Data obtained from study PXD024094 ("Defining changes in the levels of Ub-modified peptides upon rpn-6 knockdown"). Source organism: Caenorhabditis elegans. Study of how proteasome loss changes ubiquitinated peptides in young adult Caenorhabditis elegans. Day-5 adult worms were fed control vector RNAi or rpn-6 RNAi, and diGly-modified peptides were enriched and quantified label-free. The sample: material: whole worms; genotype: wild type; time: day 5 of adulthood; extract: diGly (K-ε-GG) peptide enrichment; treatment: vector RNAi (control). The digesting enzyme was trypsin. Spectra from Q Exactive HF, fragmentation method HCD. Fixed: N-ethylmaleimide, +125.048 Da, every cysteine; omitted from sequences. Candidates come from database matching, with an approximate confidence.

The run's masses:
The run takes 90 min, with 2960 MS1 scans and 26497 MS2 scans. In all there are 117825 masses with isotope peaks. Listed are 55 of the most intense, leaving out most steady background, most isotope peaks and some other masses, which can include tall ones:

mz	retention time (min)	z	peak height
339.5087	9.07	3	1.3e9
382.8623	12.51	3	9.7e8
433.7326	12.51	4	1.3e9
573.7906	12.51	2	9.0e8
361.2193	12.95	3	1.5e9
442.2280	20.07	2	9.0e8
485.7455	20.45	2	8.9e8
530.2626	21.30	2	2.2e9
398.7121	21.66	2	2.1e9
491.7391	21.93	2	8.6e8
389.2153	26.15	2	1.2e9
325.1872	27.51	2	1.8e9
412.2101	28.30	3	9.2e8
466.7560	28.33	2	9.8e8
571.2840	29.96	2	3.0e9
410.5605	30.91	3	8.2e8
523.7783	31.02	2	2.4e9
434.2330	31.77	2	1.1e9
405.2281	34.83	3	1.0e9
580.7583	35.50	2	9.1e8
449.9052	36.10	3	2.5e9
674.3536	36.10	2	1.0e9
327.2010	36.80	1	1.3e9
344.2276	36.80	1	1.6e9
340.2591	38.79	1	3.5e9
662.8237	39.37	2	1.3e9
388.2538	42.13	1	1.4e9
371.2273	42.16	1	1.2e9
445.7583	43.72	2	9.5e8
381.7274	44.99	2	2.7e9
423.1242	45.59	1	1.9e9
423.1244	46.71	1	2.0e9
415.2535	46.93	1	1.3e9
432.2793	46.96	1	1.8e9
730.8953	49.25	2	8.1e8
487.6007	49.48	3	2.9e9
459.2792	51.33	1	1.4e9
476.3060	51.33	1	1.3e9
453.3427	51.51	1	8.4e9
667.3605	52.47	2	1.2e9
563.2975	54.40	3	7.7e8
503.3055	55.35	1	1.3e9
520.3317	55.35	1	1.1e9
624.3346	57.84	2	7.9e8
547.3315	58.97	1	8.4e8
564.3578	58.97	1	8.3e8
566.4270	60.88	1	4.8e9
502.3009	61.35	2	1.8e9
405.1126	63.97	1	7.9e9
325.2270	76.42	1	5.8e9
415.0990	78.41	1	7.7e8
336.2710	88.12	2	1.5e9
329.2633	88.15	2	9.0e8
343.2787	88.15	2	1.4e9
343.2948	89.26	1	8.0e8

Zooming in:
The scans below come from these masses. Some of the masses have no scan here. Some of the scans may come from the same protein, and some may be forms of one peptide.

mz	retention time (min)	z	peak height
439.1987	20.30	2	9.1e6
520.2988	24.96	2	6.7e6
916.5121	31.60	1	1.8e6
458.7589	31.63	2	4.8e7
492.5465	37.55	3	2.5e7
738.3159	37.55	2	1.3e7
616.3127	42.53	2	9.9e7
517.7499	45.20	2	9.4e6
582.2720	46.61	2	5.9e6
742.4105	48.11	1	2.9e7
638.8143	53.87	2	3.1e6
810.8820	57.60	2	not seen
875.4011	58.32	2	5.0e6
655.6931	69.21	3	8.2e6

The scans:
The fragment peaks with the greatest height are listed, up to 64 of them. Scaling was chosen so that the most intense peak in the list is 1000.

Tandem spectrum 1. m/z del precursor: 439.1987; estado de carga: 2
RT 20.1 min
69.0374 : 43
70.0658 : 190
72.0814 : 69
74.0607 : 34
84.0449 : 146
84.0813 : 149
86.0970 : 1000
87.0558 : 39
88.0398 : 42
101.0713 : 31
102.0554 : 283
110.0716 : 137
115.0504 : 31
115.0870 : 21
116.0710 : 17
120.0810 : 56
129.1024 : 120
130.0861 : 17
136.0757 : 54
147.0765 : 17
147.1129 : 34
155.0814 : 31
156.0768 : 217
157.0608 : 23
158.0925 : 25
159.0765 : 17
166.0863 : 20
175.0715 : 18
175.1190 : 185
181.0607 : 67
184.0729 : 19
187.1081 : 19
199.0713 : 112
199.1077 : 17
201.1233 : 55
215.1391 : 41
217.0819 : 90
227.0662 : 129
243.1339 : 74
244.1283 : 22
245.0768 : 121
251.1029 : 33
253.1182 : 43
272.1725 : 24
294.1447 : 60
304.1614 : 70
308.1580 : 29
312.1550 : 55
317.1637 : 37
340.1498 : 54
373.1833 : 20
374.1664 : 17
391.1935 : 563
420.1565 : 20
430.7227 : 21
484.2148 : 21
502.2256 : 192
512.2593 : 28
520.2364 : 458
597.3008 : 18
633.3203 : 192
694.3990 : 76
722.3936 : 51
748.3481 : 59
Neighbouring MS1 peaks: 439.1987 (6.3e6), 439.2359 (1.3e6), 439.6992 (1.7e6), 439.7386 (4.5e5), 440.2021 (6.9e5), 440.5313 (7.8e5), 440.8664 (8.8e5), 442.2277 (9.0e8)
Labelled peaks: 84.04 = imm(E-H2O) | 86.10 = imm(L/I) | 88.04 = imm(D) | 102.06 = a(1) | 158.09 = y(1)-NH3 | 175.12 = y(1) | 215.14 = internal LE-CO | 217.08 = a(2) | 227.07 = b(2)-H2O | 243.13 = internal LE | 245.08 = b(2) | 304.16 = y(2) | 308.16 = y(5)-H2O²⁺ | 317.16 = y(5)²⁺ | 340.15 = b(3)-H2O | 373.18 = y(3)-H2O | 374.17 = y(3)-NH3 | 391.19 = y(3) | 502.23 = y(4)-H2O | 520.24 = y(4) | 633.32 = y(5) | 748.35 = y(6)
Interpretation: EDLESER
Match confidence: confident

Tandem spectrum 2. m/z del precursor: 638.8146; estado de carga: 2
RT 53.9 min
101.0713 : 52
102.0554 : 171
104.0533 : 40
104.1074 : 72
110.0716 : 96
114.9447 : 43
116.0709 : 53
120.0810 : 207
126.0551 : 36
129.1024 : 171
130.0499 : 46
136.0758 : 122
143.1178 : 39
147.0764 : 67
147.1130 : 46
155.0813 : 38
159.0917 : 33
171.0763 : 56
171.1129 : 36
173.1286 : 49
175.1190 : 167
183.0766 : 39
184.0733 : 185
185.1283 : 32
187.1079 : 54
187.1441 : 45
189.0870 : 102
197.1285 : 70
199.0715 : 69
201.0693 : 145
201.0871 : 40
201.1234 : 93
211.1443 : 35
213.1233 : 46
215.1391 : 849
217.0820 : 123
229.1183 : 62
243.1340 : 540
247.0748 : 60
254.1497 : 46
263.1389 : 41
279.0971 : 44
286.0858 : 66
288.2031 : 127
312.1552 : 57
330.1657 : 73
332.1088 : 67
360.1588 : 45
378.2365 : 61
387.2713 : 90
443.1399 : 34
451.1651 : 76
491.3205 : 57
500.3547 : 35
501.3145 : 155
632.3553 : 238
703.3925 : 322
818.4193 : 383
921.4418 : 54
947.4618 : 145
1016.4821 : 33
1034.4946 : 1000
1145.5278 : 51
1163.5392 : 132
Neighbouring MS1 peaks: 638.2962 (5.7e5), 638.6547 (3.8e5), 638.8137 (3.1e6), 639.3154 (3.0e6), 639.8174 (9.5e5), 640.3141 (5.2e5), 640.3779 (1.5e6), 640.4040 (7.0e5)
Labelled peaks: 102.06 = imm(E) | 104.05 = imm(M) | 175.12 = y(1) | 189.09 = internal ES-CO | 199.07 = internal ES-H2O | 215.14 = a(2) | 217.08 = internal ES | 243.13 = b(2) | 288.20 = y(2) | 312.16 = b(3)-H2O | 330.17 = b(3) | 332.11 = internal SED | 387.27 = y(3) | 501.31 = y(4) | 632.36 = y(5) | 703.39 = y(6) | 818.42 = y(7) | 947.46 = y(8) | 1016.48 = y(9)-H2O | 1034.49 = y(9) | 1145.53 = y(10)-H2O | 1163.54 = y(10)
Interpretation: LESEDAMNVLR
Match confidence: confident

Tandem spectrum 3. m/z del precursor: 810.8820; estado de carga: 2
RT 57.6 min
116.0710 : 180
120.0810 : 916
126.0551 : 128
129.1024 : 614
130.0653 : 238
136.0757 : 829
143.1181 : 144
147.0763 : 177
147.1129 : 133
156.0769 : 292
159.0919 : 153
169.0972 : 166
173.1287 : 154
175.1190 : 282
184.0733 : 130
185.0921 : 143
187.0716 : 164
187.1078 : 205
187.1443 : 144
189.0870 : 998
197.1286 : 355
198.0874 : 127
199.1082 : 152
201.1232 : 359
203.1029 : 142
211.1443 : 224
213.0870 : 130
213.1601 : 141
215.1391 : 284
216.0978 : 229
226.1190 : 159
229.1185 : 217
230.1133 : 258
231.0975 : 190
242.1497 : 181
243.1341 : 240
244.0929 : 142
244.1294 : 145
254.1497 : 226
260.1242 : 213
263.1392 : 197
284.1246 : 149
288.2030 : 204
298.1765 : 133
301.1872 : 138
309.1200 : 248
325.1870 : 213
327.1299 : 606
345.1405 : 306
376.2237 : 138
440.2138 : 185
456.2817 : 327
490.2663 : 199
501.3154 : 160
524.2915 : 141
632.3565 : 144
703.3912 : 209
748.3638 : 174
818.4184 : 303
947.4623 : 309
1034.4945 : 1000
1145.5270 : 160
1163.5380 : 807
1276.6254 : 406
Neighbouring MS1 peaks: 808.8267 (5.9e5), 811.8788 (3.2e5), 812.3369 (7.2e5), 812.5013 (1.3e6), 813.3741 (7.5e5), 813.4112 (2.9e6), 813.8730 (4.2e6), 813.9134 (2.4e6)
Against scan 2, this peptide measures about 344.13 Da heavier. Shared peaks include that scan's y(2), y(4), y(5), y(6), y(7), y(8), y(9) and y(10).
Labelled peaks: 175.12 = y(1) | 189.09 = a(2) | 288.20 = y(2) | 327.13 = b(3)-H2O | 345.14 = b(3) | 440.21 = b(4)-H2O | 501.32 = y(4) | 632.36 = y(5) | 703.39 = y(6) | 818.42 = y(7) | 947.46 = y(8) | 1034.49 = y(9) | 1145.53 = y(10)-H2O | 1163.54 = y(10) | 1276.63 = y(11)
Interpretation: ESQLESEDAMNVLR
Match confidence: confident

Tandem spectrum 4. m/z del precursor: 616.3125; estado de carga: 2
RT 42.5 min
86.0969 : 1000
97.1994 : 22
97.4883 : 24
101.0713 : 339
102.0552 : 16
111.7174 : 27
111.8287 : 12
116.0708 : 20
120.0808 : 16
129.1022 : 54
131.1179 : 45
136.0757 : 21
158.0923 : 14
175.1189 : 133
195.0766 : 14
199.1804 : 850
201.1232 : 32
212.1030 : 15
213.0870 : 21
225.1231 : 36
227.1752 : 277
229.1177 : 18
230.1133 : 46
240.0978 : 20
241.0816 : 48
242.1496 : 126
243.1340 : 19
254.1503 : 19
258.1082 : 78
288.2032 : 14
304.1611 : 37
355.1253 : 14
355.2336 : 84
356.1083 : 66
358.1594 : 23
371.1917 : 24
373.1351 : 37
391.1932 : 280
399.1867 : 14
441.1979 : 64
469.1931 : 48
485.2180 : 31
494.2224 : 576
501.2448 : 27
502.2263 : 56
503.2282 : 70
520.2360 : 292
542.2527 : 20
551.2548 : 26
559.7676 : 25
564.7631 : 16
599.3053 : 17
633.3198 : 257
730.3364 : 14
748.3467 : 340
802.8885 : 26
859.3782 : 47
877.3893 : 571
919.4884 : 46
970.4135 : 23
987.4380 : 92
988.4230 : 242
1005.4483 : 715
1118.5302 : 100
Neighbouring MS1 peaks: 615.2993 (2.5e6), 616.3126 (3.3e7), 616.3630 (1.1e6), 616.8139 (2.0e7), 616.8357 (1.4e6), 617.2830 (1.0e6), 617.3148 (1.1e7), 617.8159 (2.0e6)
Compared with scan 1, the neutral mass is about 354.23 Da heavier. Shared peaks include that scan's y(1), y(2), y(3), y(4), y(5) and y(6). Moved by the same mass: that scan's b(2) to 599.31 (b(5) here).
Labelled peaks: 86.10 = imm(L/I) | 101.07 = imm(Q) | 102.06 = imm(E) | 158.09 = y(1)-NH3 | 175.12 = y(1) | 199.18 = a(2) | 201.12 = internal DL-CO | 225.12 = internal LE-H2O | 227.18 = b(2) | 229.12 = internal DL | 230.11 = internal QE-CO | 240.10 = internal QE-H2O | 242.15 = internal LQ | 243.13 = internal LE | 258.11 = internal QE | 304.16 = y(2) | 355.13 = internal QED-H2O | 355.23 = b(3) | 358.16 = internal EDL | 371.19 = internal LQE | 373.14 = internal QED | 391.19 = y(3) | 494.22 = y(8)-H2O²⁺ | 502.23 = y(4)-H2O | 503.23 = y(8)²⁺ | 520.24 = y(4) | 551.25 = y(9)-NH3²⁺ | 559.77 = y(9)²⁺ | 599.31 = b(5) | 633.32 = y(5) | 730.34 = y(6)-H2O | 748.35 = y(6) | 859.38 = y(7)-H2O | 877.39 = y(7) | 987.44 = y(8)-H2O | 988.42 = y(8)-NH3 | 1005.45 = y(8) | 1118.53 = y(9)
Interpretation: LLQEDLESER
Match confidence: confident

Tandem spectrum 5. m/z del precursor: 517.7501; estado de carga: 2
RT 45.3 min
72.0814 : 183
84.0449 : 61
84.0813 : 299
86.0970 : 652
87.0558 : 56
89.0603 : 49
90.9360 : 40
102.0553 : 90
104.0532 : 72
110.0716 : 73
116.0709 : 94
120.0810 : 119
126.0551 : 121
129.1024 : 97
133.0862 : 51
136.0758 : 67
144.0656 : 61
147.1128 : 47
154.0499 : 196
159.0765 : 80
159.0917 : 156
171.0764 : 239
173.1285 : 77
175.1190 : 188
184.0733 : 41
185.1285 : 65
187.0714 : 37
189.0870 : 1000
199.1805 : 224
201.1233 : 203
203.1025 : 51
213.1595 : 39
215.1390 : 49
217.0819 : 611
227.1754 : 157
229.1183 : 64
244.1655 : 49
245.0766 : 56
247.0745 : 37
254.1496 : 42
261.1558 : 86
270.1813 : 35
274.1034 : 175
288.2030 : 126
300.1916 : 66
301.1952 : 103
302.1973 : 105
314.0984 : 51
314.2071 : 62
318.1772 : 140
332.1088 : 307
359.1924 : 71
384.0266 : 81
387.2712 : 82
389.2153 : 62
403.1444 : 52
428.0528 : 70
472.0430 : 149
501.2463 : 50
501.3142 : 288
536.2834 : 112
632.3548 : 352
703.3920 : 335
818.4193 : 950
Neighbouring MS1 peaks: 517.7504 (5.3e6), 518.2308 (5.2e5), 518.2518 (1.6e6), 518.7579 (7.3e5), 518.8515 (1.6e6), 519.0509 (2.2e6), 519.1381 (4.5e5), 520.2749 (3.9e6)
Relative to scan 2, this peptide measures about 242.13 Da lighter. Shared peaks include that scan's y(1), y(2), y(3), y(4), y(5), y(6) and y(7).
Labelled peaks: 72.08 = imm(V) | 84.04 = imm(E-H2O) | 86.10 = imm(L/I) | 87.06 = imm(N) | 102.06 = imm(E) | 104.05 = imm(M) | 159.08 = internal DA-CO | 175.12 = y(1) | 187.07 = internal DA | 189.09 = a(2) | 213.16 = internal VL | 217.08 = b(2) | 245.08 = internal ED | 288.20 = y(2) | 314.10 = b(3)-H2O | 332.11 = b(3) | 387.27 = y(3) | 403.14 = b(4) | 501.31 = y(4) | 632.35 = y(5) | 703.39 = y(6) | 818.42 = y(7)
Interpretation: SEDAMNVLR
Match confidence: confident

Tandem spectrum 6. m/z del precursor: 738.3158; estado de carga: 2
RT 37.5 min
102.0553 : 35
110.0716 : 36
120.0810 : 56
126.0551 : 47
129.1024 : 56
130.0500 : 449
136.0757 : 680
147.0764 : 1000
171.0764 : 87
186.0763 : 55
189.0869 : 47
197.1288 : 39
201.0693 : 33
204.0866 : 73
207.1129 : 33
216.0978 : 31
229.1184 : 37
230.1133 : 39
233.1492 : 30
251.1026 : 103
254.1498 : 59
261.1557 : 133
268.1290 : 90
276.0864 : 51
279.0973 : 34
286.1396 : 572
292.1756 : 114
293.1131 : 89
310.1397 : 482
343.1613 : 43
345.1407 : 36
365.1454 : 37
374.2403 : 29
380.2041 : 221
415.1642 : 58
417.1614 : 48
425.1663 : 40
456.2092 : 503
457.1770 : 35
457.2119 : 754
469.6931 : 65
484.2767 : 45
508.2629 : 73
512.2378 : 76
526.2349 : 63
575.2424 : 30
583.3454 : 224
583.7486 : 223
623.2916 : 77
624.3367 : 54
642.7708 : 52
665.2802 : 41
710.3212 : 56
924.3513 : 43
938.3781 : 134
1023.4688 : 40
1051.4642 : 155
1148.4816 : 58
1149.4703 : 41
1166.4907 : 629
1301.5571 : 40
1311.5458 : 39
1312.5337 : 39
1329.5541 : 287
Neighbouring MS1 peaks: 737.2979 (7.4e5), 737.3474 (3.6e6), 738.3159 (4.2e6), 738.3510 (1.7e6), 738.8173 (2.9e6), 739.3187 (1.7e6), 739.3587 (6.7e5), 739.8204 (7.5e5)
Labelled peaks: 110.07 = imm(H) | 130.05 = y(1)-NH3 | 136.08 = imm(Y) | 147.08 = y(1) | 229.12 = internal LD | 251.10 = internal DY-CO | 279.10 = internal DY | 293.11 = y(2)-NH3 | 310.14 = y(2) | 380.20 = b(2) | 425.17 = y(3) | 457.18 = internal CLD | 469.69 = b(6)²⁺ | 508.26 = b(3) | 526.23 = b(7)²⁺ | 583.75 = b(8)²⁺ | 623.29 = b(4) | 665.28 = b(9)²⁺ | 710.32 = b(5) | 938.38 = b(6) | 1023.47 = a(7) | 1051.46 = b(7) | 1148.48 = b(8)-H2O | 1149.47 = b(8)-NH3 | 1166.49 = b(8) | 1301.56 = a(9) | 1311.55 = b(9)-H2O | 1312.53 = b(9)-NH3 | 1329.55 = b(9)
Interpretation: K[GG]HQDSCLDYQ
Match confidence: confident

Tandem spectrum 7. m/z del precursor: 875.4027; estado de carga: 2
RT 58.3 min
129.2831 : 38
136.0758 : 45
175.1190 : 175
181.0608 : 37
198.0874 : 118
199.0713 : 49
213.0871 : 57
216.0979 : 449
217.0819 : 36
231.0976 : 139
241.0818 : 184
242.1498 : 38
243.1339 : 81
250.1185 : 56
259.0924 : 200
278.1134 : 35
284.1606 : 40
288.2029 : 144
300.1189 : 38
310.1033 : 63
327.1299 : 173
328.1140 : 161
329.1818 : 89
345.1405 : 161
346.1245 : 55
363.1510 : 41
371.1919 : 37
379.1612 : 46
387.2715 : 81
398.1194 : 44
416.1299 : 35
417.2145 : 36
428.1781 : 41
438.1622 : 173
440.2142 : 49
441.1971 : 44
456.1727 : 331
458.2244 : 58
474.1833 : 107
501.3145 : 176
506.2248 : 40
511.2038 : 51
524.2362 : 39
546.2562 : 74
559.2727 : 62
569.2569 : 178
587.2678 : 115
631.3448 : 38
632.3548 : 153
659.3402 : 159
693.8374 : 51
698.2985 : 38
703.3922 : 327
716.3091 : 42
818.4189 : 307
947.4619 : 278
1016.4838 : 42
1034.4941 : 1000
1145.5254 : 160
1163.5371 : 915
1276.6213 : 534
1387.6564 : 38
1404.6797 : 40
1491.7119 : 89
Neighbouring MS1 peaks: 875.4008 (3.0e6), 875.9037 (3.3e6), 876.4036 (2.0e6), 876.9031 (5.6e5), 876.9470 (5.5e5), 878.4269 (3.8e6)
Against scan 3, the neutral mass is about 129.04 Da heavier. The peaks in common include scan 3's y(4), y(5), y(6), y(7), y(8), y(9), y(10) and y(11). Shifted by that mass: that scan's b(3) to 474.18 (b(4) here).
Labelled peaks: 175.12 = y(1) | 198.09 = internal SQ-H2O | 199.07 = internal ES-H2O | 216.10 = internal SQ | 217.08 = internal ES | 231.10 = a(2) | 241.08 = b(2)-H2O | 242.15 = internal QL | 243.13 = internal LE | 259.09 = b(2) | 288.20 = y(2) | 327.13 = internal ESQ-H2O | 328.11 = b(3)-H2O | 329.18 = internal SQL | 345.14 = internal ESQ | 346.12 = b(3) | 371.19 = internal QLE | 387.27 = y(3) | 456.17 = b(4)-H2O | 458.22 = internal ESQL | 474.18 = b(4) | 501.31 = y(4) | 559.27 = a(5) | 569.26 = b(5)-H2O | 587.27 = b(5) | 632.35 = y(5) | 693.84 = y(12)-H2O²⁺ | 698.30 = b(6)-H2O | 703.39 = y(6) | 716.31 = b(6) | 818.42 = y(7) | 947.46 = y(8) | 1016.48 = y(9)-H2O | 1034.49 = y(9) | 1145.53 = y(10)-H2O | 1163.54 = y(10) | 1276.62 = y(11) | 1387.66 = y(12)-NH3 | 1404.68 = y(12) | 1491.71 = y(13)
Interpretation: EESQLESEDAMNVLR
Match confidence: confident

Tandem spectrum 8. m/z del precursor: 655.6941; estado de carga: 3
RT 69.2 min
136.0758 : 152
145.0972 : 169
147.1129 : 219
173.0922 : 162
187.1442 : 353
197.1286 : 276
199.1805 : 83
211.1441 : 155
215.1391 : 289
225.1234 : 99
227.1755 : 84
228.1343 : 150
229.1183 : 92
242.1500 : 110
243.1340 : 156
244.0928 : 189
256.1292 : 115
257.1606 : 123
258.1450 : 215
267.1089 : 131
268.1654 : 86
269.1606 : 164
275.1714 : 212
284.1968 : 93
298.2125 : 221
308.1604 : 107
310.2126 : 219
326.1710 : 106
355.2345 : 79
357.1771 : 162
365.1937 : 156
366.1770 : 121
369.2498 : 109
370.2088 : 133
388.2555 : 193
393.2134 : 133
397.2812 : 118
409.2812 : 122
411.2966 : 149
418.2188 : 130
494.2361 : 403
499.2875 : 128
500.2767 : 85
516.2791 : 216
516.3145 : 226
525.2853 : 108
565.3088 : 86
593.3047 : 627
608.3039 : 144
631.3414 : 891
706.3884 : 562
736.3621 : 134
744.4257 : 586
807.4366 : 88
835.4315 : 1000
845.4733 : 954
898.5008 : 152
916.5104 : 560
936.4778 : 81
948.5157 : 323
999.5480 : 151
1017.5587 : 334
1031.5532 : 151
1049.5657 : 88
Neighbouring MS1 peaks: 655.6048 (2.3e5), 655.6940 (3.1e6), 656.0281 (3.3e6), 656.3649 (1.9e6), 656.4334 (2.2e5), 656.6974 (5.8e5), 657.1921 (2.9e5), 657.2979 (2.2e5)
Labelled peaks: 145.10 = internal TA-CO | 147.11 = y(1) | 173.09 = internal TA | 187.14 = internal LT-CO | 197.13 = internal LT-H2O | 215.14 = internal LT | 225.12 = internal IE-H2O | 228.13 = b(2) | 229.12 = internal EV | 242.15 = internal QL | 243.13 = internal IE | 244.09 = internal DQ | 257.16 = y(2)-H2O | 258.15 = y(2)-NH3 | 267.11 = internal HE | 275.17 = y(2) | 357.18 = internal IDQ | 365.19 = b(3) | 366.18 = internal HEV | 370.21 = internal QLQ | 388.26 = y(3) | 418.22 = b(7)²⁺ | 494.24 = b(4) | 499.29 = y(4)-NH3 | 500.28 = y(9)-H2O²⁺ | 516.28 = b(9)-H2O²⁺ | 516.31 = y(4) | 525.29 = b(9)²⁺ | 565.31 = a(5) | 593.30 = b(5) | 631.34 = y(5) | 706.39 = b(6) | 744.43 = y(6) | 807.44 = a(7) | 835.43 = b(7) | 845.47 = y(7) | 898.50 = y(8)-H2O | 916.51 = y(8) | 948.52 = b(8) | 999.55 = y(9)-H2O | 1017.56 = y(9) | 1031.55 = b(9)-H2O | 1049.57 = b(9)
Interpretation: VQHEVIELTATIDQLQK
Match confidence: confident

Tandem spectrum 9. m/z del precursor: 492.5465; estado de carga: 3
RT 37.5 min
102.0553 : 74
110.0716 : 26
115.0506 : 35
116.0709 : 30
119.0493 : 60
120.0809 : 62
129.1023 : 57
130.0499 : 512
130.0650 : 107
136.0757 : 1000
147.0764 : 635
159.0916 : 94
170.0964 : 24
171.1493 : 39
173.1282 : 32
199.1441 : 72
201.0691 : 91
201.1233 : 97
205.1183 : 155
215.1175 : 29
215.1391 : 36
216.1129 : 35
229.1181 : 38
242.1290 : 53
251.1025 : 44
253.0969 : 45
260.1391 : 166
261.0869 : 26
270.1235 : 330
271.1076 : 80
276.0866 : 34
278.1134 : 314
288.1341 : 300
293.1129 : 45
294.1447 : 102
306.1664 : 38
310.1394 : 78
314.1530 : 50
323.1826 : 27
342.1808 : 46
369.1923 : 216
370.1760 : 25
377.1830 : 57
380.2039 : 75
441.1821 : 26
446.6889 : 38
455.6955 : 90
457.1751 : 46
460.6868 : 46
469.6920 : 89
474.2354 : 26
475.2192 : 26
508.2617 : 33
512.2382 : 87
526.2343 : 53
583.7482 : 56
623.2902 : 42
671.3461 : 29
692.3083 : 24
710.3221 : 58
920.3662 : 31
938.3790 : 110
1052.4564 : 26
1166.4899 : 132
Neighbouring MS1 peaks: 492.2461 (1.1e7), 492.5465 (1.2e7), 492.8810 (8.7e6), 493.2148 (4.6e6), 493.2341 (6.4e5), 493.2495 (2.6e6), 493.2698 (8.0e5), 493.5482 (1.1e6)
The same neutral mass as scan 6, at another charge and at about the same time. The peaks in common include that scan's b(5), b(6), b(6)²⁺, b(7)²⁺, b(8), b(8)²⁺, y(1) and y(2).
Labelled peaks: 110.07 = imm(H) | 130.05 = y(1)-NH3 | 136.08 = imm(Y) | 147.08 = y(1) | 201.12 = internal LD-CO | 229.12 = internal LD | 293.11 = y(2)-NH3 | 310.14 = y(2) | 380.20 = b(2) | 457.18 = internal CLD | 460.69 = b(6)-H2O²⁺ | 469.69 = b(6)²⁺ | 508.26 = b(3) | 526.23 = b(7)²⁺ | 583.75 = b(8)²⁺ | 623.29 = b(4) | 692.31 = b(5)-H2O | 710.32 = b(5) | 920.37 = b(6)-H2O | 938.38 = b(6) | 1166.49 = b(8)
Interpretation: K[GG]HQDSCLDYQ
Match confidence: confident

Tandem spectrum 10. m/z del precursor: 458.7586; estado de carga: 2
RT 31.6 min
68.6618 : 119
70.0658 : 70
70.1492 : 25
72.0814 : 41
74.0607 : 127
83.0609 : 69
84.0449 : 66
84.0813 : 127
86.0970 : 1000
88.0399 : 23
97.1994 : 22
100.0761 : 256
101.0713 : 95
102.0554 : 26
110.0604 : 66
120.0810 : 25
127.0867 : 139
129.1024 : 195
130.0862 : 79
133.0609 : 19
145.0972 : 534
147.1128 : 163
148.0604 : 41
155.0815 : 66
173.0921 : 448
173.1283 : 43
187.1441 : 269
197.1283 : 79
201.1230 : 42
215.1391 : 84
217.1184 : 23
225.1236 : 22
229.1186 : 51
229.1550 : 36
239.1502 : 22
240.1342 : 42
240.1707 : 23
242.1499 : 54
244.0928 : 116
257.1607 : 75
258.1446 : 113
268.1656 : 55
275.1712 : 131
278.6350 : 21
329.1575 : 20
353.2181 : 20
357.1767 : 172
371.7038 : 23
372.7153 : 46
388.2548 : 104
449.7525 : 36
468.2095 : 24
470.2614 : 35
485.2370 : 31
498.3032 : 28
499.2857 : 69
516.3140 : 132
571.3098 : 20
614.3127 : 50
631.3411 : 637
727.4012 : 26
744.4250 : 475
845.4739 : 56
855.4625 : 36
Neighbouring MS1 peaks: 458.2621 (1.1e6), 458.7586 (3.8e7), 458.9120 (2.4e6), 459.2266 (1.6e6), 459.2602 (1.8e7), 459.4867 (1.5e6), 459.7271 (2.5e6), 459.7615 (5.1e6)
Relative to scan 8, this peptide measures about 1048.56 Da lighter. Shared peaks include that scan's y(1), y(2), y(3), y(4), y(5), y(6) and y(7).
Labelled peaks: 74.06 = imm(T) | 84.04 = imm(Q-NH3) | 84.08 = imm(K-NH3) | 86.10 = imm(L/I) | 88.04 = imm(D) | 101.07 = imm(Q) | 129.10 = y(1)-H2O | 130.09 = y(1)-NH3 | 145.10 = a(2) | 147.11 = y(1) | 155.08 = b(2)-H2O | 173.09 = b(2) | 187.14 = internal TI-CO | 197.13 = internal TI-H2O | 201.12 = internal ID-CO | 215.14 = internal TI | 229.12 = internal ID | 242.15 = internal QL | 244.09 = internal DQ | 257.16 = y(2)-H2O | 258.14 = y(2)-NH3 | 268.17 = b(3)-H2O | 275.17 = y(2) | 357.18 = internal IDQ | 372.72 = y(6)²⁺ | 388.25 = y(3) | 449.75 = prec-H2O²⁺ | 470.26 = internal IDQL | 485.24 = internal DQLQ | 498.30 = y(4)-H2O | 499.29 = y(4)-NH3 | 516.31 = y(4) | 614.31 = y(5)-NH3 | 631.34 = y(5) | 727.40 = y(6)-NH3 | 744.43 = y(6) | 845.47 = y(7)
Interpretation: ATIDQLQK
Match confidence: confident

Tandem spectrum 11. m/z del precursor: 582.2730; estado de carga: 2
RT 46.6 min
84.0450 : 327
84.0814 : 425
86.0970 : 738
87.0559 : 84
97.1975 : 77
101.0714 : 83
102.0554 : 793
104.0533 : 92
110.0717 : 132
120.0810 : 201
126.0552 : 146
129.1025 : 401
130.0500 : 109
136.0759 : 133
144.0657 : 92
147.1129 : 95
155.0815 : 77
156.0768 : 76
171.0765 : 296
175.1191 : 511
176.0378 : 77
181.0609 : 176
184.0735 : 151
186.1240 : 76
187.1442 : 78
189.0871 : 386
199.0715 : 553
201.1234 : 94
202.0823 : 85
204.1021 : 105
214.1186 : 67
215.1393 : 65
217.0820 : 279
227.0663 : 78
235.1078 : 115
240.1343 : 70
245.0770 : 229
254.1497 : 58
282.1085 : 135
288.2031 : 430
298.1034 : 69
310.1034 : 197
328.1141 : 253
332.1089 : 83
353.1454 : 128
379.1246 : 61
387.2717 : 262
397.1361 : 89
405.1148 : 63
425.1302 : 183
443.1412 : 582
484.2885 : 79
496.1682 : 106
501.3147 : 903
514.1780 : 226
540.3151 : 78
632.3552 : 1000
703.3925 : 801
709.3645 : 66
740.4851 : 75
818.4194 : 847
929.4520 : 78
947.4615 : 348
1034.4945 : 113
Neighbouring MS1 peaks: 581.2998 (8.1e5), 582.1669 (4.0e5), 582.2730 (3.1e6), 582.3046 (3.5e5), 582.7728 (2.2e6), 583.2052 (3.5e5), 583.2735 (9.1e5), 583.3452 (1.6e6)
Relative to scan 2, this peptide measures about 113.08 Da lighter. The peaks in common include that scan's y(2), y(3), y(4), y(5), y(6), y(7), y(8) and y(9). Shifted by that mass: scan 2's b(3) to 217.08 (b(2) here).
Labelled peaks: 84.05 = imm(E-H2O) | 86.10 = imm(L/I) | 87.06 = imm(N) | 102.06 = a(1) | 104.05 = imm(M) | 175.12 = y(1) | 186.12 = internal NV-CO | 189.09 = a(2) | 199.07 = b(2)-H2O | 214.12 = internal NV | 217.08 = b(2) | 227.07 = internal ED-H2O | 245.08 = internal ED | 288.20 = y(2) | 328.11 = b(3)-H2O | 332.11 = internal SED | 387.27 = y(3) | 443.14 = b(4)-H2O | 484.29 = y(4)-NH3 | 501.31 = y(4) | 514.18 = b(5)-H2O | 632.36 = y(5) | 703.39 = y(6) | 818.42 = y(7) | 929.45 = y(8)-H2O | 947.46 = y(8) | 1034.49 = y(9)
Interpretation: ESEDAMNVLR
Match confidence: confident

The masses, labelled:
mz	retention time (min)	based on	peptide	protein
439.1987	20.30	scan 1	EDLESER	unc-15
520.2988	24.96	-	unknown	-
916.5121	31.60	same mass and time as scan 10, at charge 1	ATIDQLQK	unc-15
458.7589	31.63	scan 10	ATIDQLQK	unc-15
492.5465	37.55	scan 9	K[GG]HQDSCLDYQ	unc-15
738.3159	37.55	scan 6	K[GG]HQDSCLDYQ	unc-15
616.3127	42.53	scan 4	LLQEDLESER	unc-15
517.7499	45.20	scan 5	SEDAMNVLR	unc-15
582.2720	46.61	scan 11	ESEDAMNVLR	unc-15
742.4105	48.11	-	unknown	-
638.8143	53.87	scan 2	LESEDAMNVLR	unc-15
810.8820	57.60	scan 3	ESQLESEDAMNVLR	unc-15
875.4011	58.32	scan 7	EESQLESEDAMNVLR	unc-15
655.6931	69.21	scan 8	VQHEVIELTATIDQLQK	unc-15

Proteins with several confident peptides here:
- Scans 1, 2, 3, 4, 5, 6, 7, 8, 9, 10 and 11: 10 peptides of Paramyosin (unc-15, P10567). These scans cover residues 44-53, 106-120, 122-131 and 151-167 of its 872 residues.